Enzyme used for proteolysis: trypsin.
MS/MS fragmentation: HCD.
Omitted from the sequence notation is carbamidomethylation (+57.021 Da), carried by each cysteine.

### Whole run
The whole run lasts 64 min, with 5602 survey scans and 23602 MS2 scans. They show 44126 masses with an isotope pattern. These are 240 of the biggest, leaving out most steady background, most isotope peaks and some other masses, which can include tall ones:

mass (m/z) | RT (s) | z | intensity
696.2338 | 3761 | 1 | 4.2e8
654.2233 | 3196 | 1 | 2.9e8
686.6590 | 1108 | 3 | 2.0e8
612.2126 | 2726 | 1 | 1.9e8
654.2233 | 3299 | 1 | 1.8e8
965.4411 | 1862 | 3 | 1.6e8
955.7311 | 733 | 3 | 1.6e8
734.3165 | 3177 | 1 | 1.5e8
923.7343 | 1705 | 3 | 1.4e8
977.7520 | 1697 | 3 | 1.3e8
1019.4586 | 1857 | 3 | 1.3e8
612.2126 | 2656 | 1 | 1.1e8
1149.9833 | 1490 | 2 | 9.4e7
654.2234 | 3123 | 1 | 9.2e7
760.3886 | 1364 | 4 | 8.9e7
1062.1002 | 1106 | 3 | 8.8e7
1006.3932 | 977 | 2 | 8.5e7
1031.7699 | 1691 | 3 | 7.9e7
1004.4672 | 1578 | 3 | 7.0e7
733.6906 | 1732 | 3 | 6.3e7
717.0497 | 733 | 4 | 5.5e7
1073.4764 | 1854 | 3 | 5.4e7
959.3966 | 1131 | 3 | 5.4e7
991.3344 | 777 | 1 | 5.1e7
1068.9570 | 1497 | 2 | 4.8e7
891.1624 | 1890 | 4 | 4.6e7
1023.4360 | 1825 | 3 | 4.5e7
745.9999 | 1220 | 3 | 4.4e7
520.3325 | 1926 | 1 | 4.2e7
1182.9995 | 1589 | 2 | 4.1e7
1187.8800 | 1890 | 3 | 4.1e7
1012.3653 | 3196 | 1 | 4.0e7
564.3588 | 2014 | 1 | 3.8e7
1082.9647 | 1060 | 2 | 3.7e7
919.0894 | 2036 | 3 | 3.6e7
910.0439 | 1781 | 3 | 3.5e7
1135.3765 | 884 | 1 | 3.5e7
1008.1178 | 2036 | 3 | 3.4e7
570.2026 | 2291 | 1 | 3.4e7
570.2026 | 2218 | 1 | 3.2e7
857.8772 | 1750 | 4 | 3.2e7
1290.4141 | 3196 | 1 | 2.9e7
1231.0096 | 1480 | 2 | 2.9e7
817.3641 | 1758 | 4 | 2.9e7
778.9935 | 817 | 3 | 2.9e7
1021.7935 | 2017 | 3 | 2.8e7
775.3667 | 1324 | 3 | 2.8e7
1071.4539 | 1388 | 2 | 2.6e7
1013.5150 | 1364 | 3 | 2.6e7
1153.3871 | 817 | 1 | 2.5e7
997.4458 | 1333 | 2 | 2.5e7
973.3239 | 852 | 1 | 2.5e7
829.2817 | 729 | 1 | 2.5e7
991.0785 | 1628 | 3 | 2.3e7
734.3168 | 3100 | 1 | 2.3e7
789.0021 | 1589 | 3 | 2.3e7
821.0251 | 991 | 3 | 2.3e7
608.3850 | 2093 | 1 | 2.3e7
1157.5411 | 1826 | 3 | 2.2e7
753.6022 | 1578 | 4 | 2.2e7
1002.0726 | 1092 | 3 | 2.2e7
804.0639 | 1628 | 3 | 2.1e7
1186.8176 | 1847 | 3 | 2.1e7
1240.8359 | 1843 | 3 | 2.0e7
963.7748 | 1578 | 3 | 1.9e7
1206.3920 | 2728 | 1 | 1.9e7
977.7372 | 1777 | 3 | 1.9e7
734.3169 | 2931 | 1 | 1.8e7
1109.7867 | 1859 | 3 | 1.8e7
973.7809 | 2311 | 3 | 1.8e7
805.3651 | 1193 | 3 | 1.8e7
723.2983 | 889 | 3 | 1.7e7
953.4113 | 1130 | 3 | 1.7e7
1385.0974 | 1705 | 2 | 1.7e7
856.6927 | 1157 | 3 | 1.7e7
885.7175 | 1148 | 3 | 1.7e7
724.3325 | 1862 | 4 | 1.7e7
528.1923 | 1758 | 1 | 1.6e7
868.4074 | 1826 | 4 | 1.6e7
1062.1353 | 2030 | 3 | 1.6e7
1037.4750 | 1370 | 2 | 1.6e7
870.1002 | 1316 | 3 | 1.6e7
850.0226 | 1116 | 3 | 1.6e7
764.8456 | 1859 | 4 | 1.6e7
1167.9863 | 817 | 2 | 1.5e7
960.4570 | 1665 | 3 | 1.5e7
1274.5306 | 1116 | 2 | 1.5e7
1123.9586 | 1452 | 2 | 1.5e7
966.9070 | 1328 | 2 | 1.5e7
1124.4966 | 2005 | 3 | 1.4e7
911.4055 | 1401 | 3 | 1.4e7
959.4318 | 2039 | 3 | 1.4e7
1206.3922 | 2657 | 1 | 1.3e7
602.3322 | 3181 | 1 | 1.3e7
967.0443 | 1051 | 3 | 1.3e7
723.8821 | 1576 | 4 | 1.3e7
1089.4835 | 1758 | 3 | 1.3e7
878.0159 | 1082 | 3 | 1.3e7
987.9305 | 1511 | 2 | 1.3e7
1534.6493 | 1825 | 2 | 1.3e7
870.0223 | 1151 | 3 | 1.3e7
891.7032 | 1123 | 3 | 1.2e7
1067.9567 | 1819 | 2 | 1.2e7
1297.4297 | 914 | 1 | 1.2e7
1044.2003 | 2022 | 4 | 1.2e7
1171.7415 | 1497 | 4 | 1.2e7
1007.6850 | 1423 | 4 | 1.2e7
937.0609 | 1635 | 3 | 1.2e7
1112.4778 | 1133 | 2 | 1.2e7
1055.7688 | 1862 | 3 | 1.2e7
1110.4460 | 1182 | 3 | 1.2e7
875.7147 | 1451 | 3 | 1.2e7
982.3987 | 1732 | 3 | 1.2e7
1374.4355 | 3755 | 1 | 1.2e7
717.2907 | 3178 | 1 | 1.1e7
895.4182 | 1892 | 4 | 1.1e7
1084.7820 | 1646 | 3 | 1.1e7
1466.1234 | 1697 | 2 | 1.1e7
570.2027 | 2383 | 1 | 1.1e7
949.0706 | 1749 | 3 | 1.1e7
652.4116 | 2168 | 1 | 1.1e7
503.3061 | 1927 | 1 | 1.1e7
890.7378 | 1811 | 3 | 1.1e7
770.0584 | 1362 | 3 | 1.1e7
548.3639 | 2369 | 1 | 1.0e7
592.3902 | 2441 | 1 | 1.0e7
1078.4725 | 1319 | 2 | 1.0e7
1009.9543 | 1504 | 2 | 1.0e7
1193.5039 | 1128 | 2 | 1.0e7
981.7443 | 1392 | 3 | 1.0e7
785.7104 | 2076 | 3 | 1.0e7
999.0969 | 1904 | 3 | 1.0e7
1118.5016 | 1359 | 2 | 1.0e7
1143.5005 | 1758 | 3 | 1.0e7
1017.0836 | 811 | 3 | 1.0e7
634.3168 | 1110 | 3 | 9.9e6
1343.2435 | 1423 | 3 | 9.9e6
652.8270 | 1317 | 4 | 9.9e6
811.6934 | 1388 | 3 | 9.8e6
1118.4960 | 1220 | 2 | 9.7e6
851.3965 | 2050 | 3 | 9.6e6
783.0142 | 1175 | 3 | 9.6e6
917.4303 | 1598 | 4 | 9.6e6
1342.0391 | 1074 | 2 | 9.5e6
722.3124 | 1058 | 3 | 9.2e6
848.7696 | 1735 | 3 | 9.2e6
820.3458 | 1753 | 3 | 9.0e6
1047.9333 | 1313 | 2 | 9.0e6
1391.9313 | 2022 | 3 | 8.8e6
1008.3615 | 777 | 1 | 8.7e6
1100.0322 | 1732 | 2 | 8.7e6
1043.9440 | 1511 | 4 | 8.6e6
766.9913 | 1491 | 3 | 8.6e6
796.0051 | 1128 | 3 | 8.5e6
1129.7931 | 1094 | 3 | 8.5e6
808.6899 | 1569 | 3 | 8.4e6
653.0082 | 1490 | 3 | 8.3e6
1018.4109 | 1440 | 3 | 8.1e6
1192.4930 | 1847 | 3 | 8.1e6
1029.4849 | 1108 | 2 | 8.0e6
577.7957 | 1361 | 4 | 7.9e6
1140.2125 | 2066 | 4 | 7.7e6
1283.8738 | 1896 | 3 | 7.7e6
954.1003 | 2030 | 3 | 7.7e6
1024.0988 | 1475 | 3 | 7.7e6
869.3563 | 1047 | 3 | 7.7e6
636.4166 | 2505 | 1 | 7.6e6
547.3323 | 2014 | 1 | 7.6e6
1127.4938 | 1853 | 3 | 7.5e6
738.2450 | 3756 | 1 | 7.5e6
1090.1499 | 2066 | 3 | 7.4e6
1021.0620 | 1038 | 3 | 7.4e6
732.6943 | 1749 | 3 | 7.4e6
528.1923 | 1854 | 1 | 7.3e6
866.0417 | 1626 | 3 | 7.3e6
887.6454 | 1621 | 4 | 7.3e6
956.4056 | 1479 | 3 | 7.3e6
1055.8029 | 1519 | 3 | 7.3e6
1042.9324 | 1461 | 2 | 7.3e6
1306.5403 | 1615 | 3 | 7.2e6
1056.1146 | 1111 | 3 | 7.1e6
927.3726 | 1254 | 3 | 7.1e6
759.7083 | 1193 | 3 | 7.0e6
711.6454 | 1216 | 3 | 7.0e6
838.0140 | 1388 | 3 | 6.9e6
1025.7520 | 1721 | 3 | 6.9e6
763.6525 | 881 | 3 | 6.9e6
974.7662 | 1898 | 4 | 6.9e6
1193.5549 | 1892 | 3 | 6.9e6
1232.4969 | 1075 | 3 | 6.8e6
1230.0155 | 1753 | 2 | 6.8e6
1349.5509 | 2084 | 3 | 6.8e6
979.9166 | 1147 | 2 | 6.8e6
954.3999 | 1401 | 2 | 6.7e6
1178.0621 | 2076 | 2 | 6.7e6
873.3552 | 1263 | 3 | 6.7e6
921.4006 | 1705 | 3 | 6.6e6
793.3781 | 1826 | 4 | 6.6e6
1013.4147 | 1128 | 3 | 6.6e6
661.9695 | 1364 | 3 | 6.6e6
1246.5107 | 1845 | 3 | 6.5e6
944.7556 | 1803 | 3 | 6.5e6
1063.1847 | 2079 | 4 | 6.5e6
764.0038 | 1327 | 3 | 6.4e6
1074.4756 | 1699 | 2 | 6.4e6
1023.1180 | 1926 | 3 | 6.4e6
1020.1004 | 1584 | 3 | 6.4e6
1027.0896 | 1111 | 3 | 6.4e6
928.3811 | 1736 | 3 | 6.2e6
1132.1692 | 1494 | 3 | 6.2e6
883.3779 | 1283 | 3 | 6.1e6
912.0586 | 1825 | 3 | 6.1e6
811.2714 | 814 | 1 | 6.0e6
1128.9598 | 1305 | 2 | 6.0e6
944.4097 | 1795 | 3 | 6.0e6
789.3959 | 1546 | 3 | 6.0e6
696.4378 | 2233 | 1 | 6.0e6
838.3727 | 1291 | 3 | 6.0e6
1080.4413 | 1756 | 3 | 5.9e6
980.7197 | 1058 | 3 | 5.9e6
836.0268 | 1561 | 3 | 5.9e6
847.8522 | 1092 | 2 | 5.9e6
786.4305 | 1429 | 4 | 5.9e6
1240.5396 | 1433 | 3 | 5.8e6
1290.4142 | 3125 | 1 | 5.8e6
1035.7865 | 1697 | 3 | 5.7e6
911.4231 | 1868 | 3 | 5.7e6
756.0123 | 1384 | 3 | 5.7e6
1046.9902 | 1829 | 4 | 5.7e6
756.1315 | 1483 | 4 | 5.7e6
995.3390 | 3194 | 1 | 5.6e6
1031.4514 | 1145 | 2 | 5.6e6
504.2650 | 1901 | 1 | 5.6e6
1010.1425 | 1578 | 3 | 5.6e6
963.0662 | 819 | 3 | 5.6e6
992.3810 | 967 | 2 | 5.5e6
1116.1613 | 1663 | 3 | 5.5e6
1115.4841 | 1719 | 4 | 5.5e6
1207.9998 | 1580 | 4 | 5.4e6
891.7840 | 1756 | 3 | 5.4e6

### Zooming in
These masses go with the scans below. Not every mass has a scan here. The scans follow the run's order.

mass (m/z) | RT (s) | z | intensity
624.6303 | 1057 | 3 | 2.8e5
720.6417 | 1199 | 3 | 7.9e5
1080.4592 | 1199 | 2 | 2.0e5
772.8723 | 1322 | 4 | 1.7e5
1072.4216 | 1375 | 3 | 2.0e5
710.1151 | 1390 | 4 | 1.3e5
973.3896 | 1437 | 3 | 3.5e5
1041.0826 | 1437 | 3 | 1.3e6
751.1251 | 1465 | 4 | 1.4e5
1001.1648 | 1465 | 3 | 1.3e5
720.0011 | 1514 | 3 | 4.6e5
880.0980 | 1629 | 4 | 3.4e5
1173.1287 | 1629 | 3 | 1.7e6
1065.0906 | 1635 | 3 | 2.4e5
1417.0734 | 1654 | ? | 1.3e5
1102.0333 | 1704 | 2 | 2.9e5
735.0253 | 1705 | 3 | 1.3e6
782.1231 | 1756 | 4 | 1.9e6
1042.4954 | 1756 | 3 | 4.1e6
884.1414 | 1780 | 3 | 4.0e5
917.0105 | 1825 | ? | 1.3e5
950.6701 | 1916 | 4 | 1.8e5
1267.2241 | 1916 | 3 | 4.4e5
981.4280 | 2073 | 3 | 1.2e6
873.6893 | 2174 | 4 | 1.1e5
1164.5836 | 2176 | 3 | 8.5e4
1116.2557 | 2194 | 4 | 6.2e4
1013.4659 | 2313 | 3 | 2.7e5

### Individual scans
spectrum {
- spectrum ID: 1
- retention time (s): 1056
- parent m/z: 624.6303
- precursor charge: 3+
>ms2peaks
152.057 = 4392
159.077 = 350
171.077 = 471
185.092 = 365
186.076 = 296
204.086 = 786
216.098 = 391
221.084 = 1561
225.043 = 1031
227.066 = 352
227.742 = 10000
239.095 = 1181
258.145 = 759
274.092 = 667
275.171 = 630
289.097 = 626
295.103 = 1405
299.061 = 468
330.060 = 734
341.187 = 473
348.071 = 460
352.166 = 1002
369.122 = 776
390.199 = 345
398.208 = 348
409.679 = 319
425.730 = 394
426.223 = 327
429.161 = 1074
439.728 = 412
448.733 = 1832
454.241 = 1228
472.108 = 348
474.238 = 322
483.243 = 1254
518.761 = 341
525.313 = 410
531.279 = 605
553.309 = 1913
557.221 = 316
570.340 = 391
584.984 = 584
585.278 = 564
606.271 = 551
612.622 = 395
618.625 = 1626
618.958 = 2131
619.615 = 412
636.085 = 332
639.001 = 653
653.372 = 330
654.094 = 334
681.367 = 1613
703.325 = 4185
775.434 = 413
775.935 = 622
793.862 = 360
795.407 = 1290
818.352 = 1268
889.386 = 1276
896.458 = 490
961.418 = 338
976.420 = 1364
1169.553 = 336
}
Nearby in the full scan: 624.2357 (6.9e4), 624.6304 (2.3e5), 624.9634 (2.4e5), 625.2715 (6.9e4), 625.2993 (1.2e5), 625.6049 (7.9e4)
Proposed sequence: RPEAVQNTSADPSEDQK [0.99]
What each peak is: 275.171 -> y2, 390.199 -> y3, 606.271 -> y5, 703.325 -> y6, 352.166 -> y6(2+), 818.352 -> y7, 409.679 -> y7(2+), 889.386 -> y8, 976.420 -> y9, 454.241 -> b4, 553.309 -> b5, 681.367 -> b6, 341.187 -> b6(2+), 795.407 -> b7, 398.208 -> b7(2+), 896.458 -> b8, 448.733 -> b8(2+), 1169.553 -> b11, 585.278 -> b11(2+), 258.145 -> y2-17, 439.728 -> b8-18(2+), 483.243 -> b9-18(2+), 518.761 -> b10-18(2+), 525.313 -> a5, 653.372 -> a6, 618.625 -> prec-18(3+), 618.958 -> prec-17(3+), 159.077 -> internal-SA, 185.092 -> internal-PS, 216.098 -> internal-NT, 429.161 -> internal-DPSE, 557.221 -> internal-PSEDQ

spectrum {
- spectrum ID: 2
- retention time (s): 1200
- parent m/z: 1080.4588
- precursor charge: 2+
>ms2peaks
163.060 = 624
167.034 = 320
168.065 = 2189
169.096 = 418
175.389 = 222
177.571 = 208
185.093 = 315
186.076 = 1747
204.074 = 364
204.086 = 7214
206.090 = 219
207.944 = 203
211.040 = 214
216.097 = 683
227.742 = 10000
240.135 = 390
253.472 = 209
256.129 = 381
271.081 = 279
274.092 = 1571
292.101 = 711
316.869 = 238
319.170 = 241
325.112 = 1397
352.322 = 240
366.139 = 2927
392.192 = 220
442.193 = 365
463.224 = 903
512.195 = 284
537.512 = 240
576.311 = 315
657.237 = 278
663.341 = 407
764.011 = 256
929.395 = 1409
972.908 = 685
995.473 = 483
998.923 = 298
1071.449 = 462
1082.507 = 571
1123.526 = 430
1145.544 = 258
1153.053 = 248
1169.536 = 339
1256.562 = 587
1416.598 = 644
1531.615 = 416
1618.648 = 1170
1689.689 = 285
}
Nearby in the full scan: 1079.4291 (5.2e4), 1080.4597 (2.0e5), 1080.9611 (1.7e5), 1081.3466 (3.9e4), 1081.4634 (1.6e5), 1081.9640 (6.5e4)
Proposed sequence: SQSPAASDCSSSSSSASLGSSGR [0.99]
What each peak is: 319.170 -> y3, 463.224 -> y5, 576.311 -> y6, 663.341 -> y7, 995.473 -> y11, 1082.507 -> y12, 1169.536 -> y13, 1256.562 -> y14, 1416.598 -> y15, 1531.615 -> y16, 1618.648 -> y17, 1689.689 -> y18, 929.395 -> y20(2+), 972.908 -> y21(2+), 216.097 -> b2, 1071.449 -> prec-18(2+), 240.135 -> internal-PAA, 256.129 -> internal-SPA, 442.193 -> internal-PAASD

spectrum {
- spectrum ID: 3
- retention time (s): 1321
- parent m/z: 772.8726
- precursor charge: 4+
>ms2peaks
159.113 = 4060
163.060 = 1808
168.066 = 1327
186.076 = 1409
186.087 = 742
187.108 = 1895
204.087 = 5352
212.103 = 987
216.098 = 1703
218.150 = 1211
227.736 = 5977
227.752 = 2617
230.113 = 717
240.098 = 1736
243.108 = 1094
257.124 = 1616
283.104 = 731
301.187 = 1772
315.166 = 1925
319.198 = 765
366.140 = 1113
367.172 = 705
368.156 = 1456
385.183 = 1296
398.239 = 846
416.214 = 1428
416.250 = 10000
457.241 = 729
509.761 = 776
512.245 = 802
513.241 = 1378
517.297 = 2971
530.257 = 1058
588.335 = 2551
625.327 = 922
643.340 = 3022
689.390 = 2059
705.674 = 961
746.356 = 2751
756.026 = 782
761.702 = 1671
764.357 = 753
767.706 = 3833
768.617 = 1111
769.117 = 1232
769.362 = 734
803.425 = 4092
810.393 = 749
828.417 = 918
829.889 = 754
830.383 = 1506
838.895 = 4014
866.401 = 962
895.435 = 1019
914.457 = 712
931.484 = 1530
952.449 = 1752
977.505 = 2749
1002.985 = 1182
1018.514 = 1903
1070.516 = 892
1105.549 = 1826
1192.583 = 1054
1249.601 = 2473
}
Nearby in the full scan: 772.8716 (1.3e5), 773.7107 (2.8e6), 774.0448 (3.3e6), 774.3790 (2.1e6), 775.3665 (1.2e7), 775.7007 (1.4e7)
Proposed sequence: QQQQQQQQQQQQQQQQQHVTSWPGK [0.60]; alternatively something unlisted [0.40]
What each peak is: 301.187 -> y3, 257.124 -> b2, 385.183 -> b3, 513.241 -> b4, 769.362 -> b6, 187.108 -> y2-17, 895.435 -> y15-18(2+), 240.098 -> b2-17, 367.172 -> b3-18, 368.156 -> b3-17, 768.617 -> prec-17(4+)
Apparently also in the isolation window: SVQTNLGQNQGSSSQNTATPTAK (3+), giving 218.150 -> y2, 315.166 -> b3, 319.198 -> y3, 416.214 -> b4, 416.250 -> y4, 517.297 -> y5, 530.257 -> b5, 588.335 -> y6, 643.340 -> b6, 803.425 -> y8, 828.417 -> b8, 931.484 -> y9, 1018.514 -> y10, 1070.516 -> b10, 1105.549 -> y11, 1192.583 -> y12, 1249.601 -> y13

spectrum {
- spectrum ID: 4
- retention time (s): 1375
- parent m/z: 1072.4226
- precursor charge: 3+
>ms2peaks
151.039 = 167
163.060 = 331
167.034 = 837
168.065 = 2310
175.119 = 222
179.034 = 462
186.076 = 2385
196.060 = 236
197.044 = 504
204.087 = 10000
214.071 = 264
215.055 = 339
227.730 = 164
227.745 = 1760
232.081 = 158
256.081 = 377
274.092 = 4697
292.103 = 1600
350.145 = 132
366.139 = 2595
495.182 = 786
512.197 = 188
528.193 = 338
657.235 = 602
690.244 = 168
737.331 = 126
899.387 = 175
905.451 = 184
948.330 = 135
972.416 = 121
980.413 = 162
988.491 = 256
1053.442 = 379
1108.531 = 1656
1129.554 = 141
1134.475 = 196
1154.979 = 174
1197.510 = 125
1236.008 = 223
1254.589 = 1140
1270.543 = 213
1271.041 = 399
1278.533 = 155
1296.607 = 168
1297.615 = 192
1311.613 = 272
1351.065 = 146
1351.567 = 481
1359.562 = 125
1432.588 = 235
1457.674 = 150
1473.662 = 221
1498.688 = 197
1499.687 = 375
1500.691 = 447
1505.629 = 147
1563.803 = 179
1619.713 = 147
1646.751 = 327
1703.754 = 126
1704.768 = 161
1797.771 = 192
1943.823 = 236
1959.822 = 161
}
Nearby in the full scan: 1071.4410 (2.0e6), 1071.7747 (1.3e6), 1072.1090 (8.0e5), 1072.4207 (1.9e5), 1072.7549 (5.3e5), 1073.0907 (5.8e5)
Proposed sequence: no peptide assigned

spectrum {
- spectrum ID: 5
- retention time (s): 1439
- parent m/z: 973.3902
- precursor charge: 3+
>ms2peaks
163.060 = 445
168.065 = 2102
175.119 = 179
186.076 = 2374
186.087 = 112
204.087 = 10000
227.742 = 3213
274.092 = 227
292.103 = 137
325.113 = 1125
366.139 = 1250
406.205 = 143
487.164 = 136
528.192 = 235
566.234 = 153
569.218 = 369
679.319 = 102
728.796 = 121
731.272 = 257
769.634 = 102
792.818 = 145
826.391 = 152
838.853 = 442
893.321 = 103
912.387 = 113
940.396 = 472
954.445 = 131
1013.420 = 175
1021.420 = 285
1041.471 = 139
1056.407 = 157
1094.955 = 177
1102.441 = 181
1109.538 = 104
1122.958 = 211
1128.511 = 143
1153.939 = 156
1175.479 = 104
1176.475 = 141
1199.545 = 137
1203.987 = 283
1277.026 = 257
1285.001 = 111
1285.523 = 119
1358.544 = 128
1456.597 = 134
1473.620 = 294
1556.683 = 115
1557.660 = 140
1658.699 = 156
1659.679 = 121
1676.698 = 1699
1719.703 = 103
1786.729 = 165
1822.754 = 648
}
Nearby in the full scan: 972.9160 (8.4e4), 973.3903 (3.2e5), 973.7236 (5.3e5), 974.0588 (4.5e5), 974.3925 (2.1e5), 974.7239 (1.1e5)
Proposed sequence: CNASSQFLCSSGR plus an N-glycan near 1445 Da; its composition is open [0.90]
What each peak is: 175.119 -> y1, 406.205 -> y4, 566.234 -> y5, 679.319 -> y6, 826.391 -> y7, 954.445 -> y8, 1041.471 -> y9, 1128.511 -> y10, 1199.545 -> y11, 168.065 -> HexNAc-2H2O oxonium, 186.076 -> HexNAc-H2O oxonium, 204.087 -> HexNAc oxonium, 366.139 -> HexHexNAc oxonium, 528.192 -> Hex2HexNAc oxonium, 838.853 -> Y1(2+), 940.396 -> Y2(2+), 1013.420 -> Y2+Fuc(2+), 1021.420 -> Y3(2+), 1102.441 -> Y4(2+), 1473.620 -> Y0, 1676.698 -> Y1, 1822.754 -> Y1+Fuc, 186.087 -> internal-NA

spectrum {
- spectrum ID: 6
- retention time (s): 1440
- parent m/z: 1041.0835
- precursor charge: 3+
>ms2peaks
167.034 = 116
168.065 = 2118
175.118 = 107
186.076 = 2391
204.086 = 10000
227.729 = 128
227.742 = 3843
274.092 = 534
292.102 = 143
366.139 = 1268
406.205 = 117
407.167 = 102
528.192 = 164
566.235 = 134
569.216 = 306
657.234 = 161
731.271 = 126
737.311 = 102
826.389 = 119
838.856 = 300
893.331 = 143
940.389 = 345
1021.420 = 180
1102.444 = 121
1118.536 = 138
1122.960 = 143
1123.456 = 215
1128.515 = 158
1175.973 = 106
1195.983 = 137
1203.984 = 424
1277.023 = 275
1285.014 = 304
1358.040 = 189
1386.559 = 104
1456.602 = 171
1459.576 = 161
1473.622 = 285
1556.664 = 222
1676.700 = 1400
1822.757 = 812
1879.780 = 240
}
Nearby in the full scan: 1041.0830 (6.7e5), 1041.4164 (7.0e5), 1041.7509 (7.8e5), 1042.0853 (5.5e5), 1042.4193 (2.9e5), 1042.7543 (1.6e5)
Proposed sequence: CNASSQFLCSSGR, glycosylated (about 1648 Da of glycan, composition uncertain) [0.90]
What each peak is: 175.118 -> y1, 406.205 -> y4, 566.235 -> y5, 826.389 -> y7, 1128.515 -> y10, 168.065 -> HexNAc-2H2O oxonium, 186.076 -> HexNAc-H2O oxonium, 204.086 -> HexNAc oxonium, 366.139 -> HexHexNAc oxonium, 528.192 -> Hex2HexNAc oxonium, 737.311 -> Y0(2+), 838.856 -> Y1(2+), 940.389 -> Y2(2+), 1021.420 -> Y3(2+), 1102.444 -> Y4(2+), 1473.622 -> Y0, 1676.700 -> Y1, 1822.757 -> Y1+Fuc, 1879.780 -> Y2

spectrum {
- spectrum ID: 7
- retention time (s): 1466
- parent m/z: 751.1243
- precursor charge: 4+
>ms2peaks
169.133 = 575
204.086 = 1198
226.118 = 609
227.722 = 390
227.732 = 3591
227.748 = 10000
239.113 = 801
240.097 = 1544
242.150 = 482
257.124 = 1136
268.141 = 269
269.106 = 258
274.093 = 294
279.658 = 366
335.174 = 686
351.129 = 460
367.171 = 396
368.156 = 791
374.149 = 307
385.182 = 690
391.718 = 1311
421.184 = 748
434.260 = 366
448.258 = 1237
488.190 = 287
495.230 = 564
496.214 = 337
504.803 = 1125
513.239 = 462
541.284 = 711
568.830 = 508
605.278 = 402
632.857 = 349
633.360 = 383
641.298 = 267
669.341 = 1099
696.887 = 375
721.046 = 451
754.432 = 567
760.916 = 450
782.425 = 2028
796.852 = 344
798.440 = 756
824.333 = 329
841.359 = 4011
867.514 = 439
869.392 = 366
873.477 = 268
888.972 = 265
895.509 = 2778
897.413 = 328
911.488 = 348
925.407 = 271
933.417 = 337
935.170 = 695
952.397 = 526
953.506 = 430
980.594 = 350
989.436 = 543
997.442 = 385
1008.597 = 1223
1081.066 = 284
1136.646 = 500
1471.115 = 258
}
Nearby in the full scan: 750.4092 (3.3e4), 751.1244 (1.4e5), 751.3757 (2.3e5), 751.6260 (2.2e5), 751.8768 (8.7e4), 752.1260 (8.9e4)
Proposed sequence: RQQQQLLIQQQQQQQQQPQQNHMS [0.99]
What each peak is: 374.149 -> y3, 488.190 -> y4, 841.359 -> y7, 421.184 -> y7(2+), 869.392 -> y14(2+), 933.417 -> y15(2+), 997.442 -> y16(2+), 541.284 -> b4, 669.341 -> b5, 335.174 -> b5(2+), 782.425 -> b6, 391.718 -> b6(2+), 895.509 -> b7, 448.258 -> b7(2+), 1008.597 -> b8, 504.803 -> b8(2+), 1136.646 -> b9, 568.830 -> b9(2+), 632.857 -> b10(2+), 696.887 -> b11(2+), 760.916 -> b12(2+), 888.972 -> b14(2+), 1081.066 -> b17(2+), 824.333 -> y7-17, 952.397 -> y8-17, 796.852 -> y13-17(2+), 268.141 -> b2-17, 754.432 -> a6, 867.514 -> a7, 980.594 -> a8, 226.118 -> internal-QP, 242.150 -> internal-QL, 257.124 -> internal-QQ, 269.106 -> internal-HM, 385.182 -> internal-QQQ, 513.239 -> internal-QQQQ, 605.278 -> internal-PQQNH, 633.360 -> b10(2+) 13C

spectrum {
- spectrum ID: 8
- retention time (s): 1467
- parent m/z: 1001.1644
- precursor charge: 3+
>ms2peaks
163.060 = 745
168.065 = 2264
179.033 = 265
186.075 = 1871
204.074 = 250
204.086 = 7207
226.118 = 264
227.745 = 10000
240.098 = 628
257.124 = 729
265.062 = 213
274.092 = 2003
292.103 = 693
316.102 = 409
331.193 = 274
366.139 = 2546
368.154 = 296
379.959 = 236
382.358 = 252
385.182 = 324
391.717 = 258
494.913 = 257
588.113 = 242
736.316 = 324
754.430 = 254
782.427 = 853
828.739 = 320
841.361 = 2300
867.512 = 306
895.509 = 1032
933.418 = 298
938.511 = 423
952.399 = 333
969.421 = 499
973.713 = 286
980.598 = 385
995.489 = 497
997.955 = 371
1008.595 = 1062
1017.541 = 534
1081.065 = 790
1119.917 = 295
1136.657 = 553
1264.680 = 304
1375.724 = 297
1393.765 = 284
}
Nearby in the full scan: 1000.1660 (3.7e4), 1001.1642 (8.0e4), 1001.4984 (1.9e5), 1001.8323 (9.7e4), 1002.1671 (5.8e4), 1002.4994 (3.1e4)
The same neutral mass as scan 7, in a different charge state and at about the same time. Recurring here: scan 7's b6, b6(2+), b7, b8, b9, b17(2+), y7 and y15(2+).
Proposed sequence: RQQQQLLIQQQQQQQQQPQQNHMS [0.90]
What each peak is: 841.361 -> y7, 969.421 -> y8, 933.418 -> y15(2+), 782.427 -> b6, 391.717 -> b6(2+), 895.509 -> b7, 1008.595 -> b8, 1136.657 -> b9, 1081.065 -> b17(2+), 952.399 -> y8-17, 754.430 -> a6, 867.512 -> a7, 980.598 -> a8, 995.489 -> prec-17(3+)

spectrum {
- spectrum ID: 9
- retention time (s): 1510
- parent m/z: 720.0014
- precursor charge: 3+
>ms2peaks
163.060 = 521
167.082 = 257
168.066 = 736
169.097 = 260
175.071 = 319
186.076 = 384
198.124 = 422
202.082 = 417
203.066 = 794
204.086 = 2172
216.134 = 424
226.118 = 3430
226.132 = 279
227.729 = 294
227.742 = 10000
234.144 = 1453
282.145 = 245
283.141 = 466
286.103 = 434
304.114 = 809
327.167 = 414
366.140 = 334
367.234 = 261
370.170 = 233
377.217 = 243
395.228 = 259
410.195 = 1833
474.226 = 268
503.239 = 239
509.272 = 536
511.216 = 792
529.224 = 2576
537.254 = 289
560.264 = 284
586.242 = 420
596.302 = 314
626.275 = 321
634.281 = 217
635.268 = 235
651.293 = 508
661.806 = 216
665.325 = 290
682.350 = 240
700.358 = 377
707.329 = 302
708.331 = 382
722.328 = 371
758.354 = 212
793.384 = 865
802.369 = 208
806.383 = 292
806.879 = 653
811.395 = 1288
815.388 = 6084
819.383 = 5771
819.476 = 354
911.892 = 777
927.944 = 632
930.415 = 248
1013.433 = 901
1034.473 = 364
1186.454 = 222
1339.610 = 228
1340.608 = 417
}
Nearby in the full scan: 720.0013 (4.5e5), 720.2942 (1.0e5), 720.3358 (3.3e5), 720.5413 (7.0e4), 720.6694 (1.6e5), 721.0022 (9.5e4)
Proposed sequence: SDTPQPPSLNSSQPANSTDSK [0.99]
What each peak is: 234.144 -> y2, 537.254 -> y5, 651.293 -> y6, 722.328 -> y7, 819.383 -> y8, 410.195 -> y8(2+), 474.226 -> y9(2+), 1034.473 -> y10, 815.388 -> y16(2+), 927.944 -> y18(2+), 203.066 -> b2, 304.114 -> b3, 529.224 -> b5, 626.275 -> b6, 1339.610 -> b13, 216.134 -> y2-18, 930.415 -> y9-17, 758.354 -> y15-17(2+), 806.383 -> y16-18(2+), 806.879 -> y16-17(2+), 286.103 -> b3-18, 511.216 -> b5-18, 175.071 -> a2, 169.097 -> internal-PA, 198.124 -> internal-PQ-28, 202.082 -> internal-NS, 226.118 -> internal-PQ, 282.145 -> internal-PPS, 283.141 -> internal-PAN, 327.167 -> internal-TPQ, 370.170 -> internal-PANS, 395.228 -> internal-PPSL, 509.272 -> internal-PPSLN, 586.242 -> internal-PANSTD, 596.302 -> internal-PPSLNS

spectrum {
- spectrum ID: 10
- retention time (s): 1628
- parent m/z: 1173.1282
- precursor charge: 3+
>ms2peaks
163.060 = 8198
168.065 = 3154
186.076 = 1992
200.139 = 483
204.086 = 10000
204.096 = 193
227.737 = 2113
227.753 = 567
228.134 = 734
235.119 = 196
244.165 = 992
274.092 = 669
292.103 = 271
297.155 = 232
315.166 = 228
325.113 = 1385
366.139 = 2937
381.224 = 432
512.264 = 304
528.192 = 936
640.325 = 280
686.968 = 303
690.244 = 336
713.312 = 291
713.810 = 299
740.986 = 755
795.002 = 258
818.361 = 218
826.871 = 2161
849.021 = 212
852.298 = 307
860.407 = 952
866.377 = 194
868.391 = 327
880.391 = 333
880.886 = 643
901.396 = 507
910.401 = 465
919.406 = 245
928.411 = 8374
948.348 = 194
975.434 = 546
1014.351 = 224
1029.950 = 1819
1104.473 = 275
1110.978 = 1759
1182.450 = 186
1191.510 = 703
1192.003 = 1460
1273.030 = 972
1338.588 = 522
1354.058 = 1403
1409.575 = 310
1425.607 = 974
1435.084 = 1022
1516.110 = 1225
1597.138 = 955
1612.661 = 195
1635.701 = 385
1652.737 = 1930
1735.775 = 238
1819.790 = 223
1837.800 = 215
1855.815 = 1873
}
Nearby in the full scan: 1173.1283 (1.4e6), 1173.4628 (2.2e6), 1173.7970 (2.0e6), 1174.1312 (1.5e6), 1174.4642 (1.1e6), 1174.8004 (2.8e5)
Proposed sequence: NLSFSEDGYQMHPK plus an N-glycan near 1865 Da; its composition is open [0.90]
What each peak is: 244.165 -> y2, 381.224 -> y3, 512.264 -> y4, 640.325 -> y5, 860.407 -> y7, 975.434 -> y8, 1104.473 -> y9, 1191.510 -> y10, 1338.588 -> y11, 1425.607 -> y12, 713.312 -> y12(2+), 228.134 -> b2, 315.166 -> b3, 1409.575 -> b12, 297.155 -> b3-18, 200.139 -> a2, 168.065 -> HexNAc-2H2O oxonium, 186.076 -> HexNAc-H2O oxonium, 204.086 -> HexNAc oxonium, 366.139 -> HexHexNAc oxonium, 528.192 -> Hex2HexNAc oxonium, 686.968 -> Y2(3+), 740.986 -> Y3(3+), 795.002 -> Y4(3+), 826.871 -> Y0(2+), 849.021 -> Y5(3+), 928.411 -> Y1(2+), 1029.950 -> Y2(2+), 1110.978 -> Y3(2+), 1192.003 -> Y4(2+), 1273.030 -> Y5(2+), 1652.737 -> Y0, 1855.815 -> Y1, 235.119 -> internal-HP, 713.810 -> y12(2+) 13C

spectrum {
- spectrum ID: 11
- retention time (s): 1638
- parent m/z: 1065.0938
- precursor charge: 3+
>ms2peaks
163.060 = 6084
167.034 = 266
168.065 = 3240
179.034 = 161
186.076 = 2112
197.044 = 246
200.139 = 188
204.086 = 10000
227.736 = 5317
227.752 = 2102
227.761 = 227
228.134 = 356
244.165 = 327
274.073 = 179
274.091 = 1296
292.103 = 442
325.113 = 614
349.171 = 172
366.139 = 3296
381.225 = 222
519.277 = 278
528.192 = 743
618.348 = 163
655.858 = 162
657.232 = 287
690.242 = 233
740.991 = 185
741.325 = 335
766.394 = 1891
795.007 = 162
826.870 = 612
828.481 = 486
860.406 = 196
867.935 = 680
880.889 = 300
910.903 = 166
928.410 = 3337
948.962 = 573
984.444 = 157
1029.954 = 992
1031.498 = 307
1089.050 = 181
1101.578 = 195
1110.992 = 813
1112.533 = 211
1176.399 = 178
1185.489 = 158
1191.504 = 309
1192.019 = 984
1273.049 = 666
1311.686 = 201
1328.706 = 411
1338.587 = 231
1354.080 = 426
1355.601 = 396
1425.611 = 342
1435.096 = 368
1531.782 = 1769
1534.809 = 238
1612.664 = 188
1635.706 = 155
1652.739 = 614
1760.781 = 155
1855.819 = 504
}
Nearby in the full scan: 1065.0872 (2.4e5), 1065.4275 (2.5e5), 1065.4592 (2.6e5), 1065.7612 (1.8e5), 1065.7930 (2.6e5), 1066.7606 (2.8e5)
Proposed sequence: NLSFSEDGYQMHPK with an N-glycan of about 1541 Da, composition not settled [0.90]
What each peak is: 244.165 -> y2, 381.225 -> y3, 860.406 -> y7, 1191.504 -> y10, 1338.587 -> y11, 1425.611 -> y12, 228.134 -> b2, 200.139 -> a2, 168.065 -> HexNAc-2H2O oxonium, 186.076 -> HexNAc-H2O oxonium, 204.086 -> HexNAc oxonium, 366.139 -> HexHexNAc oxonium, 528.192 -> Hex2HexNAc oxonium, 740.991 -> Y3(3+), 795.007 -> Y4(3+), 826.870 -> Y0(2+), 928.410 -> Y1(2+), 1029.954 -> Y2(2+), 1110.992 -> Y3(2+), 1192.019 -> Y4(2+), 1273.049 -> Y5(2+), 1652.739 -> Y0, 1855.819 -> Y1, 741.325 -> Y3(3+) 13C

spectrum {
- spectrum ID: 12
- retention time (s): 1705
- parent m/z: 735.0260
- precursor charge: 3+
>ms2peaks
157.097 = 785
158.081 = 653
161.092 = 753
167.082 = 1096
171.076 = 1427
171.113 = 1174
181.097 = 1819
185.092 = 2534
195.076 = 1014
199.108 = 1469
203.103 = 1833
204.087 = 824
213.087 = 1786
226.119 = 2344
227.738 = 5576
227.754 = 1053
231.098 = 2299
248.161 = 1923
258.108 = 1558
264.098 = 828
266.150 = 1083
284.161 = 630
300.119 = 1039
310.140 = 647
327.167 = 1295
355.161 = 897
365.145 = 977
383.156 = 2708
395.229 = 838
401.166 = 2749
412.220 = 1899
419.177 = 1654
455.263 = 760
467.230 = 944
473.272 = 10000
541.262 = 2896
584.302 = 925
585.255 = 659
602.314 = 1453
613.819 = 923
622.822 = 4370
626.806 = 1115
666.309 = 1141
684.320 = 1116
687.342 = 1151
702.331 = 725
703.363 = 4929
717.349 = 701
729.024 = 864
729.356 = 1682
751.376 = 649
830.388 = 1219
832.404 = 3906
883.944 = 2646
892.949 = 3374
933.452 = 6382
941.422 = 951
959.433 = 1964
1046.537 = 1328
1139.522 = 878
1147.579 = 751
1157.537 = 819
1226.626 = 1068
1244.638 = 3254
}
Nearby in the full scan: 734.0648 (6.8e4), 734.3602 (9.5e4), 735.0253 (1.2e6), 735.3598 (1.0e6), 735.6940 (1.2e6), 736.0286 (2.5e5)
Proposed sequence: ETSTPSVQEPTLTETEPQTK [0.99]
What each peak is: 248.161 -> y2, 473.272 -> y4, 602.314 -> y5, 703.363 -> y6, 832.404 -> y7, 933.452 -> y8, 467.230 -> y8(2+), 1046.537 -> y9, 1147.579 -> y10, 1244.638 -> y11, 622.822 -> y11(2+), 687.342 -> y12(2+), 751.376 -> y13(2+), 892.949 -> y16(2+), 231.098 -> b2, 419.177 -> b4, 702.331 -> b7, 830.388 -> b8, 959.433 -> b9, 1157.537 -> b11, 455.263 -> y4-18, 584.302 -> y5-18, 1226.626 -> y11-18, 613.819 -> y11-18(2+), 883.944 -> y16-18(2+), 213.087 -> b2-18, 300.119 -> b3-18, 401.166 -> b4-18, 585.255 -> b6-18, 684.320 -> b7-18, 941.422 -> b9-18, 1139.522 -> b11-18, 203.103 -> a2, 729.024 -> prec-18(3+), 729.356 -> prec-17(3+), 157.097 -> internal-PS-28, 167.082 -> internal-PS-18, 171.113 -> internal-TP-28, 181.097 -> internal-TP-18, 185.092 -> internal-PS, 199.108 -> internal-TP, 226.119 -> internal-PQ, 258.108 -> internal-QE, 266.150 -> internal-PSV-18, 284.161 -> internal-PSV, 327.167 -> internal-PQT, 355.161 -> internal-QEP, 412.220 -> internal-PSVQ, 541.262 -> internal-PSVQE

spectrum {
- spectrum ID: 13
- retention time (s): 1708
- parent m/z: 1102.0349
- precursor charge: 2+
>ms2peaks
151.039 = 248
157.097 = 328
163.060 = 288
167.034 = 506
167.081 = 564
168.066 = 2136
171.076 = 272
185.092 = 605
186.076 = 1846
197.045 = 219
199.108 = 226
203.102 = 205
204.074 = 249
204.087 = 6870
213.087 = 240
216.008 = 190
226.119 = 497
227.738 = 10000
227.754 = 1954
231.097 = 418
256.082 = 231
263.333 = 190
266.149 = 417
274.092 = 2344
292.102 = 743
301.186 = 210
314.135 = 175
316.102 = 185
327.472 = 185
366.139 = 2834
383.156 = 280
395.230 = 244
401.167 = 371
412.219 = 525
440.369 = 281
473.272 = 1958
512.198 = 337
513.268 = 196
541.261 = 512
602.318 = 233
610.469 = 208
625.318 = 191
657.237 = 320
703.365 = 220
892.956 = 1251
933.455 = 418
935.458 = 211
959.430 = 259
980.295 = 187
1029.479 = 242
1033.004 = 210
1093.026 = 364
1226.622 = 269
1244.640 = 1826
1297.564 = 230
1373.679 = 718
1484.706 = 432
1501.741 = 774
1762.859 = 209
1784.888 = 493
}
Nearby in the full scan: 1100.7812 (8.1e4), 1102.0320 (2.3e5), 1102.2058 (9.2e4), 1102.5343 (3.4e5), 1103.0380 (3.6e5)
The same neutral mass as scan 12, in a different charge state and at about the same time. Shared peaks include that scan's b2, b9, y4, y5, y6, y8, y11 and y16(2+).
Proposed sequence: ETSTPSVQEPTLTETEPQTK [0.90]
What each peak is: 473.272 -> y4, 602.318 -> y5, 703.365 -> y6, 933.455 -> y8, 1244.640 -> y11, 1373.679 -> y12, 1501.741 -> y13, 1784.888 -> y16, 892.956 -> y16(2+), 231.097 -> b2, 959.430 -> b9, 1226.622 -> y11-18, 1484.706 -> y13-17, 213.087 -> b2-18, 401.167 -> b4-18, 203.102 -> a2, 1093.026 -> prec-18(2+), 412.219 -> internal-PSVQ, 541.261 -> internal-PSVQE

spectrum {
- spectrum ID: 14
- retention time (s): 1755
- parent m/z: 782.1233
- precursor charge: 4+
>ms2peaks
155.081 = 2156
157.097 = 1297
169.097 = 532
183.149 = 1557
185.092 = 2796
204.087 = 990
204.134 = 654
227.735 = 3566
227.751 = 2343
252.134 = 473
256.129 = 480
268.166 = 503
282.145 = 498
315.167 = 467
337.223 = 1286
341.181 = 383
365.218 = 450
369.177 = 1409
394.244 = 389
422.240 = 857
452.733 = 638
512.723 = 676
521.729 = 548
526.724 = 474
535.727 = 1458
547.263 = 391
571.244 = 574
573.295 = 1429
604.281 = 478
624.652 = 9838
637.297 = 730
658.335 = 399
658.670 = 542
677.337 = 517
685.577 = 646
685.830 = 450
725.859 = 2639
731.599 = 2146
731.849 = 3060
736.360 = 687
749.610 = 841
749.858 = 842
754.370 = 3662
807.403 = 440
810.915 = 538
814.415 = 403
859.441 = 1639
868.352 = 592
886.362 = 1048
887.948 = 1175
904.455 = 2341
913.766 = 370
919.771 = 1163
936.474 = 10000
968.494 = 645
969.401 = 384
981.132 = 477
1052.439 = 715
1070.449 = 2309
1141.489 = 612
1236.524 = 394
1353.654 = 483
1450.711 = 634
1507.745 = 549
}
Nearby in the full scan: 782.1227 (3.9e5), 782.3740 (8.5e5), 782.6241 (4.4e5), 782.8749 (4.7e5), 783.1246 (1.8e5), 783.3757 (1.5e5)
Proposed sequence: [Acetyl]-AAPSPSGGGGSGGGGGTPGPIGPPASGHPAVSSMQGK [0.90]
What each peak is: 204.134 -> y2, 637.297 -> y6, 736.360 -> y7, 807.403 -> y8, 904.455 -> y9, 452.733 -> y9(2+), 1353.654 -> y14, 677.337 -> y14(2+), 1450.711 -> y15, 725.859 -> y15(2+), 1507.745 -> y16, 754.370 -> y16(2+), 810.915 -> y17(2+), 859.441 -> y18(2+), 573.295 -> y18(3+), 887.948 -> y19(2+), 936.474 -> y20(2+), 624.652 -> y20(3+), 658.335 -> y21(3+), 919.771 -> y33(3+), 981.132 -> y35(3+), 185.092 -> b2, 282.145 -> b3, 369.177 -> b4, 315.167 -> y3-17, 1236.524 -> b17-18, 157.097 -> a2, 341.181 -> a4, 155.081 -> internal-PG, 169.097 -> internal-AP, 252.134 -> internal-PGP, 256.129 -> internal-APS, 268.166 -> internal-GPI, 365.218 -> internal-PGPI, 422.240 -> internal-PGPIG, 547.263 -> internal-PPASGH, 658.670 -> y21(3+) 13C

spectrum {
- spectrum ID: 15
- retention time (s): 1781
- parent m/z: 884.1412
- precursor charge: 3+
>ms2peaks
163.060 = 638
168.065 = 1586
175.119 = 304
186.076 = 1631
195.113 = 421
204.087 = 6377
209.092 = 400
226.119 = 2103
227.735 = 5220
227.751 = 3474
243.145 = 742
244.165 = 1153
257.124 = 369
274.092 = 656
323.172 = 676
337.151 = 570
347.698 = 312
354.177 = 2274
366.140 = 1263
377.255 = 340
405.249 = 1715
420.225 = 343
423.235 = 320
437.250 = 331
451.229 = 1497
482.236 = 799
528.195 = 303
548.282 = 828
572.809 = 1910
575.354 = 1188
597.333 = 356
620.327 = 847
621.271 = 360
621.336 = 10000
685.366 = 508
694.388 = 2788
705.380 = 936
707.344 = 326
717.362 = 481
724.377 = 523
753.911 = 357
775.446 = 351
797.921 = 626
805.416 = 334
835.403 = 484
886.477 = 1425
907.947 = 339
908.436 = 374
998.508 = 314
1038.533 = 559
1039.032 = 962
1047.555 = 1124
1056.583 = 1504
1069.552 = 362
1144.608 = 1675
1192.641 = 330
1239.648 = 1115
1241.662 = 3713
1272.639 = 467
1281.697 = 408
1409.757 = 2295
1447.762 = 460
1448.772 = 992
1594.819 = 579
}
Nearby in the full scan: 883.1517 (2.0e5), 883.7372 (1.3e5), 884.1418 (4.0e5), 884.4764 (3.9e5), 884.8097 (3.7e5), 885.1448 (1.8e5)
Proposed sequence: GLPPPLPQQQPQQPPPQQPPQQPK [0.90]
What each peak is: 244.165 -> y2, 597.333 -> y5, 694.388 -> y6, 347.698 -> y6(2+), 1047.555 -> y9, 1144.608 -> y10, 572.809 -> y10(2+), 1241.662 -> y11, 621.336 -> y11(2+), 685.366 -> y12(2+), 1594.819 -> y14, 797.921 -> y14(2+), 1038.533 -> y18(2+), 575.354 -> b6, 1056.583 -> b10, 1281.697 -> b12, 1409.757 -> b13, 805.416 -> y7-17, 323.172 -> internal-QPP, 354.177 -> internal-PQQ, 405.249 -> internal-LPPP, 420.225 -> internal-QPPP, 451.229 -> internal-PQQP, 482.236 -> internal-PQQQ, 548.282 -> internal-PQQPP, 707.344 -> internal-PQQQPQ, 1039.032 -> y18(2+) 13C

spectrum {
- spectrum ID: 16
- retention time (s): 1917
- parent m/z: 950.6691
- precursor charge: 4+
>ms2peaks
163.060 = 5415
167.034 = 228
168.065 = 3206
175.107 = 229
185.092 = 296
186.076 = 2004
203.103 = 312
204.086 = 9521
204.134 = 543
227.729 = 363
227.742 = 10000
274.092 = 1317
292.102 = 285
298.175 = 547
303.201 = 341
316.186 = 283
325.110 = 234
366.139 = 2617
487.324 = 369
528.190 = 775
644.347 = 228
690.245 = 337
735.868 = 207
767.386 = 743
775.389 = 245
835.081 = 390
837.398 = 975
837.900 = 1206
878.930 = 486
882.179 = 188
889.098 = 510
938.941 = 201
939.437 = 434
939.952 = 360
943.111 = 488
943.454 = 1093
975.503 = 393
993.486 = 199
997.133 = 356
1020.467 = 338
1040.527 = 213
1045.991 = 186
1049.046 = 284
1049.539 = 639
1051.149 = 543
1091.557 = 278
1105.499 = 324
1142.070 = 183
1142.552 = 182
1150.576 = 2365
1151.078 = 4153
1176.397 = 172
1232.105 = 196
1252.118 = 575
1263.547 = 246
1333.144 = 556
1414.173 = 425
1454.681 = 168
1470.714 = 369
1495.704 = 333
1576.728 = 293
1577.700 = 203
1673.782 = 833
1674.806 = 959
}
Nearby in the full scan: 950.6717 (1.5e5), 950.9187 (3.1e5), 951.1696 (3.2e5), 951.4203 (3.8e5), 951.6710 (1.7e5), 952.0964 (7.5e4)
Proposed sequence: TTLVDNNTWNNSHIALVGK carrying about 1703 Da of N-glycan of unsettled composition [0.90]
What each peak is: 204.134 -> y2, 303.201 -> y3, 487.324 -> y5, 203.103 -> b2, 316.186 -> b3, 775.389 -> y14-18(2+), 185.092 -> b2-18, 298.175 -> b3-18, 175.107 -> a2, 168.065 -> HexNAc-2H2O oxonium, 186.076 -> HexNAc-H2O oxonium, 204.086 -> HexNAc oxonium, 366.139 -> HexHexNAc oxonium, 528.190 -> Hex2HexNAc oxonium, 767.386 -> Y1(3+), 835.081 -> Y2(3+), 889.098 -> Y3(3+), 943.111 -> Y4(3+), 997.133 -> Y5(3+), 1049.046 -> Y0(2+), 1150.576 -> Y1(2+), 1252.118 -> Y2(2+), 1333.144 -> Y3(2+), 1414.173 -> Y4(2+), 1049.539 -> Y0(2+) 13C, 1151.078 -> Y1(2+) 13C

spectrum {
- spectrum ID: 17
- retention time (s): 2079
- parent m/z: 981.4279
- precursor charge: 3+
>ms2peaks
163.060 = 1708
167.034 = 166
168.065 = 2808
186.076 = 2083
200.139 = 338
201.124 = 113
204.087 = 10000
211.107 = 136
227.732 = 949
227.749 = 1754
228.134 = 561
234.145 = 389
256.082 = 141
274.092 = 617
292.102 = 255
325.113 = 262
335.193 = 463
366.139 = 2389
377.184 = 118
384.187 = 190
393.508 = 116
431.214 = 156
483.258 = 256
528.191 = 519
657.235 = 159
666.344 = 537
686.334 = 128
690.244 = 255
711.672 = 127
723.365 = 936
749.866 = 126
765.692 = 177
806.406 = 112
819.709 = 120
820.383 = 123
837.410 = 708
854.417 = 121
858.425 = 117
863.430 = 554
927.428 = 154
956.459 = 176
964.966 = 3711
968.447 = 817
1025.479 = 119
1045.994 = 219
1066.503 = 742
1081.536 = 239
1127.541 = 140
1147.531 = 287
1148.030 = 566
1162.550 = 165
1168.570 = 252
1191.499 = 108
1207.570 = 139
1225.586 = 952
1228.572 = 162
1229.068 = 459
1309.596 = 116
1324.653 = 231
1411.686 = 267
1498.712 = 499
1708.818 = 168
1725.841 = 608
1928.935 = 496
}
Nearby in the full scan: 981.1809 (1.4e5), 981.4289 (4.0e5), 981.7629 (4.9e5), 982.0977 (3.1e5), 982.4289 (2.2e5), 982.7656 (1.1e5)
Proposed sequence: NLSSVGSLMNGPSFTSK, glycosylated (about 1216 Da of glycan, composition uncertain) [0.90]
What each peak is: 234.145 -> y2, 335.193 -> y3, 666.344 -> y6, 723.365 -> y7, 837.410 -> y8, 968.447 -> y9, 1081.536 -> y10, 1168.570 -> y11, 1225.586 -> y12, 1324.653 -> y13, 1411.686 -> y14, 1498.712 -> y15, 749.866 -> y15(2+), 806.406 -> y16(2+), 228.134 -> b2, 820.383 -> y8-17, 1207.570 -> y12-18, 211.107 -> b2-17, 384.187 -> b4-18, 483.258 -> b5-18, 200.139 -> a2, 168.065 -> HexNAc-2H2O oxonium, 186.076 -> HexNAc-H2O oxonium, 204.087 -> HexNAc oxonium, 366.139 -> HexHexNAc oxonium, 528.191 -> Hex2HexNAc oxonium, 863.430 -> Y0(2+), 964.966 -> Y1(2+), 1066.503 -> Y2(2+), 1147.531 -> Y3(2+), 1309.596 -> Y5(2+), 1725.841 -> Y0, 1928.935 -> Y1, 201.124 -> internal-LS, 1148.030 -> Y3(2+) 13C

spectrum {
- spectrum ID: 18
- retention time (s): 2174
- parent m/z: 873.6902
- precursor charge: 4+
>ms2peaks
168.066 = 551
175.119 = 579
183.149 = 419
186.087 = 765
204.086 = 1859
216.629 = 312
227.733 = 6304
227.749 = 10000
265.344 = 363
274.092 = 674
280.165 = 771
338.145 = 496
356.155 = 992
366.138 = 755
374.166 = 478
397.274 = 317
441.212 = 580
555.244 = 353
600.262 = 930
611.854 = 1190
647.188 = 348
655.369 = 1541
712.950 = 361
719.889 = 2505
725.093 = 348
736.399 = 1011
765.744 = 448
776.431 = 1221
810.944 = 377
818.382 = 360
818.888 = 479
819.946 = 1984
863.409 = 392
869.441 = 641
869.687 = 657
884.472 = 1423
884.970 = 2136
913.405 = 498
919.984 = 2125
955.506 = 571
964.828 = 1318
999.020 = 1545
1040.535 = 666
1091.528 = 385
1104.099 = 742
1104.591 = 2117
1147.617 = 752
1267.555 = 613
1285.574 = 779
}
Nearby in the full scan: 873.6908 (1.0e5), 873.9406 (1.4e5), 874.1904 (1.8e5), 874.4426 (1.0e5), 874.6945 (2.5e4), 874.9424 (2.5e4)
Proposed sequence: ANSTPEPSQQSASPLSAAESLESPGSNRPVVAGLR [0.90]
What each peak is: 175.119 -> y1, 611.854 -> y12(2+), 655.369 -> y13(2+), 719.889 -> y14(2+), 776.431 -> y15(2+), 819.946 -> y16(2+), 884.472 -> y17(2+), 919.984 -> y18(2+), 955.506 -> y19(2+), 999.020 -> y20(2+), 1104.099 -> y22(2+), 736.399 -> y22(3+), 1147.617 -> y23(2+), 964.828 -> y29(3+), 186.087 -> b2, 374.166 -> b4, 600.262 -> b6, 1285.574 -> b13, 810.944 -> y16-18(2+), 356.155 -> b4-18, 1267.555 -> b13-18, 869.441 -> prec-17(4+), 869.687 -> prec-17(4+) 13C, 884.970 -> y17(2+) 13C

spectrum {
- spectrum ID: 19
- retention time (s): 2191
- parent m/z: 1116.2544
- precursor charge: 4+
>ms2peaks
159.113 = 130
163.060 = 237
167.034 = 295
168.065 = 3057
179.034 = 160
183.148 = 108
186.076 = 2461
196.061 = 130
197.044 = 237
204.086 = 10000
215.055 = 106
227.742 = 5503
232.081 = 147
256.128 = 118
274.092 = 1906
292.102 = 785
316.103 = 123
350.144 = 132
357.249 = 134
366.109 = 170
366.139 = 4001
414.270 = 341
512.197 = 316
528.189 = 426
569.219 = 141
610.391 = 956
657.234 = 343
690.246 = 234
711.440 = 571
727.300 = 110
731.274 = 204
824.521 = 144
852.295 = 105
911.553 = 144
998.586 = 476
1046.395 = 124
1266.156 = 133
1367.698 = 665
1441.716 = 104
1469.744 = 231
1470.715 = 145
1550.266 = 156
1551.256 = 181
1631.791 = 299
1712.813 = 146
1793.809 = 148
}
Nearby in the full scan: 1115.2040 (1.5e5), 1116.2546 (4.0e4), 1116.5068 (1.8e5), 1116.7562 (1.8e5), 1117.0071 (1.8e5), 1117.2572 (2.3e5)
Proposed sequence: SVSVAAGDSATLNCTVSSLTPVGPIK carrying about 1931 Da of N-glycan of unsettled composition [0.90]
What each peak is: 357.249 -> y3, 414.270 -> y4, 610.391 -> y6, 711.440 -> y7, 824.521 -> y8, 911.553 -> y9, 998.586 -> y10, 256.128 -> b3-18, 159.113 -> a2, 168.065 -> HexNAc-2H2O oxonium, 186.076 -> HexNAc-H2O oxonium, 204.086 -> HexNAc oxonium, 366.139 -> HexHexNAc oxonium, 512.197 -> HexHexNAcFuc oxonium, 528.189 -> Hex2HexNAc oxonium, 1266.156 -> Y0(2+), 1367.698 -> Y1(2+), 1550.266 -> Y3(2+)

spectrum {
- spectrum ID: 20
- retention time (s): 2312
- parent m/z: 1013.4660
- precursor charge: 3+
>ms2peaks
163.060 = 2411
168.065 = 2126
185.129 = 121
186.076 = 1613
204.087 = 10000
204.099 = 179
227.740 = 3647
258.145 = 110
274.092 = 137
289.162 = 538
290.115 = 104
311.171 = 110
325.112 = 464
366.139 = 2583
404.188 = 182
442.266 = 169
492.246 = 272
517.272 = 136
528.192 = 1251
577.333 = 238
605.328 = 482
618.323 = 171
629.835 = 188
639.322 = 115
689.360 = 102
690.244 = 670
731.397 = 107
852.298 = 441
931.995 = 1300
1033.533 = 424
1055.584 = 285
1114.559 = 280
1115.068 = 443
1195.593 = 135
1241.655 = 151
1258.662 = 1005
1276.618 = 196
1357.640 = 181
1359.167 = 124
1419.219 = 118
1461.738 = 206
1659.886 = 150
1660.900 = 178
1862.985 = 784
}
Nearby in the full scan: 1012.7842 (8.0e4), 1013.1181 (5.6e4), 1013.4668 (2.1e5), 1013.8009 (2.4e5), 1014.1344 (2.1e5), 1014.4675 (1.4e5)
Proposed sequence: LAYSGIPLN[Glycan:HexNAc2Hex6]LTLDNR [0.90]
What each peak is: 289.162 -> y2, 404.188 -> y3, 517.272 -> y4, 618.323 -> y5, 731.397 -> y6, 1055.584 -> y9, 185.129 -> b2, 492.246 -> b5, 605.328 -> b6, 577.333 -> a6, 168.065 -> HexNAc-2H2O oxonium, 186.076 -> HexNAc-H2O oxonium, 204.087 -> HexNAc oxonium, 366.139 -> HexHexNAc oxonium, 528.192 -> Hex2HexNAc oxonium, 689.360 -> Y2(3+), 931.995 -> Y1(2+), 1033.533 -> Y2(2+), 1114.559 -> Y3(2+), 1195.593 -> Y4(2+), 1276.618 -> Y5(2+), 1862.985 -> Y1, 258.145 -> internal-SGI, 442.266 -> internal-LNLT, 1115.068 -> Y3(2+) 13C

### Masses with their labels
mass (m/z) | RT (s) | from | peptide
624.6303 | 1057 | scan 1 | RPEAVQNTSADPSEDQK
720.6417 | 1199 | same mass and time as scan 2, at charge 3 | SQSPAASDCSSSSSSASLGSSGR
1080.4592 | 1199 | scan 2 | SQSPAASDCSSSSSSASLGSSGR
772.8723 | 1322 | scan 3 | QQQQQQQQQQQQQQQQQHVTSWPGK (uncertain)
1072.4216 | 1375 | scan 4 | unknown
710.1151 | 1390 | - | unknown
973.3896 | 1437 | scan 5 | CNASSQFLCSSGR plus an N-glycan near 1445 Da; its composition is open
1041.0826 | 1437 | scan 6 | CNASSQFLCSSGR carrying about 1648 Da of N-glycan of unsettled composition
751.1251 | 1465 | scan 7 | RQQQQLLIQQQQQQQQQPQQNHMS
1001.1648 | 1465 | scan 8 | RQQQQLLIQQQQQQQQQPQQNHMS
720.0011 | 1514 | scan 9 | SDTPQPPSLNSSQPANSTDSK
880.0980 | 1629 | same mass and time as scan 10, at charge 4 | NLSFSEDGYQMHPK carrying about 1865 Da of N-glycan of unsettled composition
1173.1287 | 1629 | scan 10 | NLSFSEDGYQMHPK plus an N-glycan near 1865 Da; its composition is open
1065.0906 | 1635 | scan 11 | NLSFSEDGYQMHPK, glycosylated (about 1541 Da of glycan, composition uncertain)
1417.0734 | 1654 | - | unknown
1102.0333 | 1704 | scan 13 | ETSTPSVQEPTLTETEPQTK
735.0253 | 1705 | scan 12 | ETSTPSVQEPTLTETEPQTK
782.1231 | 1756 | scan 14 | [Acetyl]-AAPSPSGGGGSGGGGGTPGPIGPPASGHPAVSSMQGK
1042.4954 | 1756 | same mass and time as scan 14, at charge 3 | [Acetyl]-AAPSPSGGGGSGGGGGTPGPIGPPASGHPAVSSMQGK
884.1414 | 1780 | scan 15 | GLPPPLPQQQPQQPPPQQPPQQPK
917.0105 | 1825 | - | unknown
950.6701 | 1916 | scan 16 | TTLVDNNTWNNSHIALVGK with an N-glycan of about 1703 Da, composition not settled
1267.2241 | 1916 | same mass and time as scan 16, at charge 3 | TTLVDNNTWNNSHIALVGK plus an N-glycan near 1703 Da; its composition is open
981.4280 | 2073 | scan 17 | NLSSVGSLMNGPSFTSK carrying about 1216 Da of N-glycan of unsettled composition
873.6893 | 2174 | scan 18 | ANSTPEPSQQSASPLSAAESLESPGSNRPVVAGLR
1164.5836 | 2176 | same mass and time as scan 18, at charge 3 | ANSTPEPSQQSASPLSAAESLESPGSNRPVVAGLR
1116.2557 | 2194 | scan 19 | SVSVAAGDSATLNCTVSSLTPVGPIK with an N-glycan of about 1931 Da, composition not settled
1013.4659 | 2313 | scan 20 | LAYSGIPLN[Glycan:HexNAc2Hex6]LTLDNR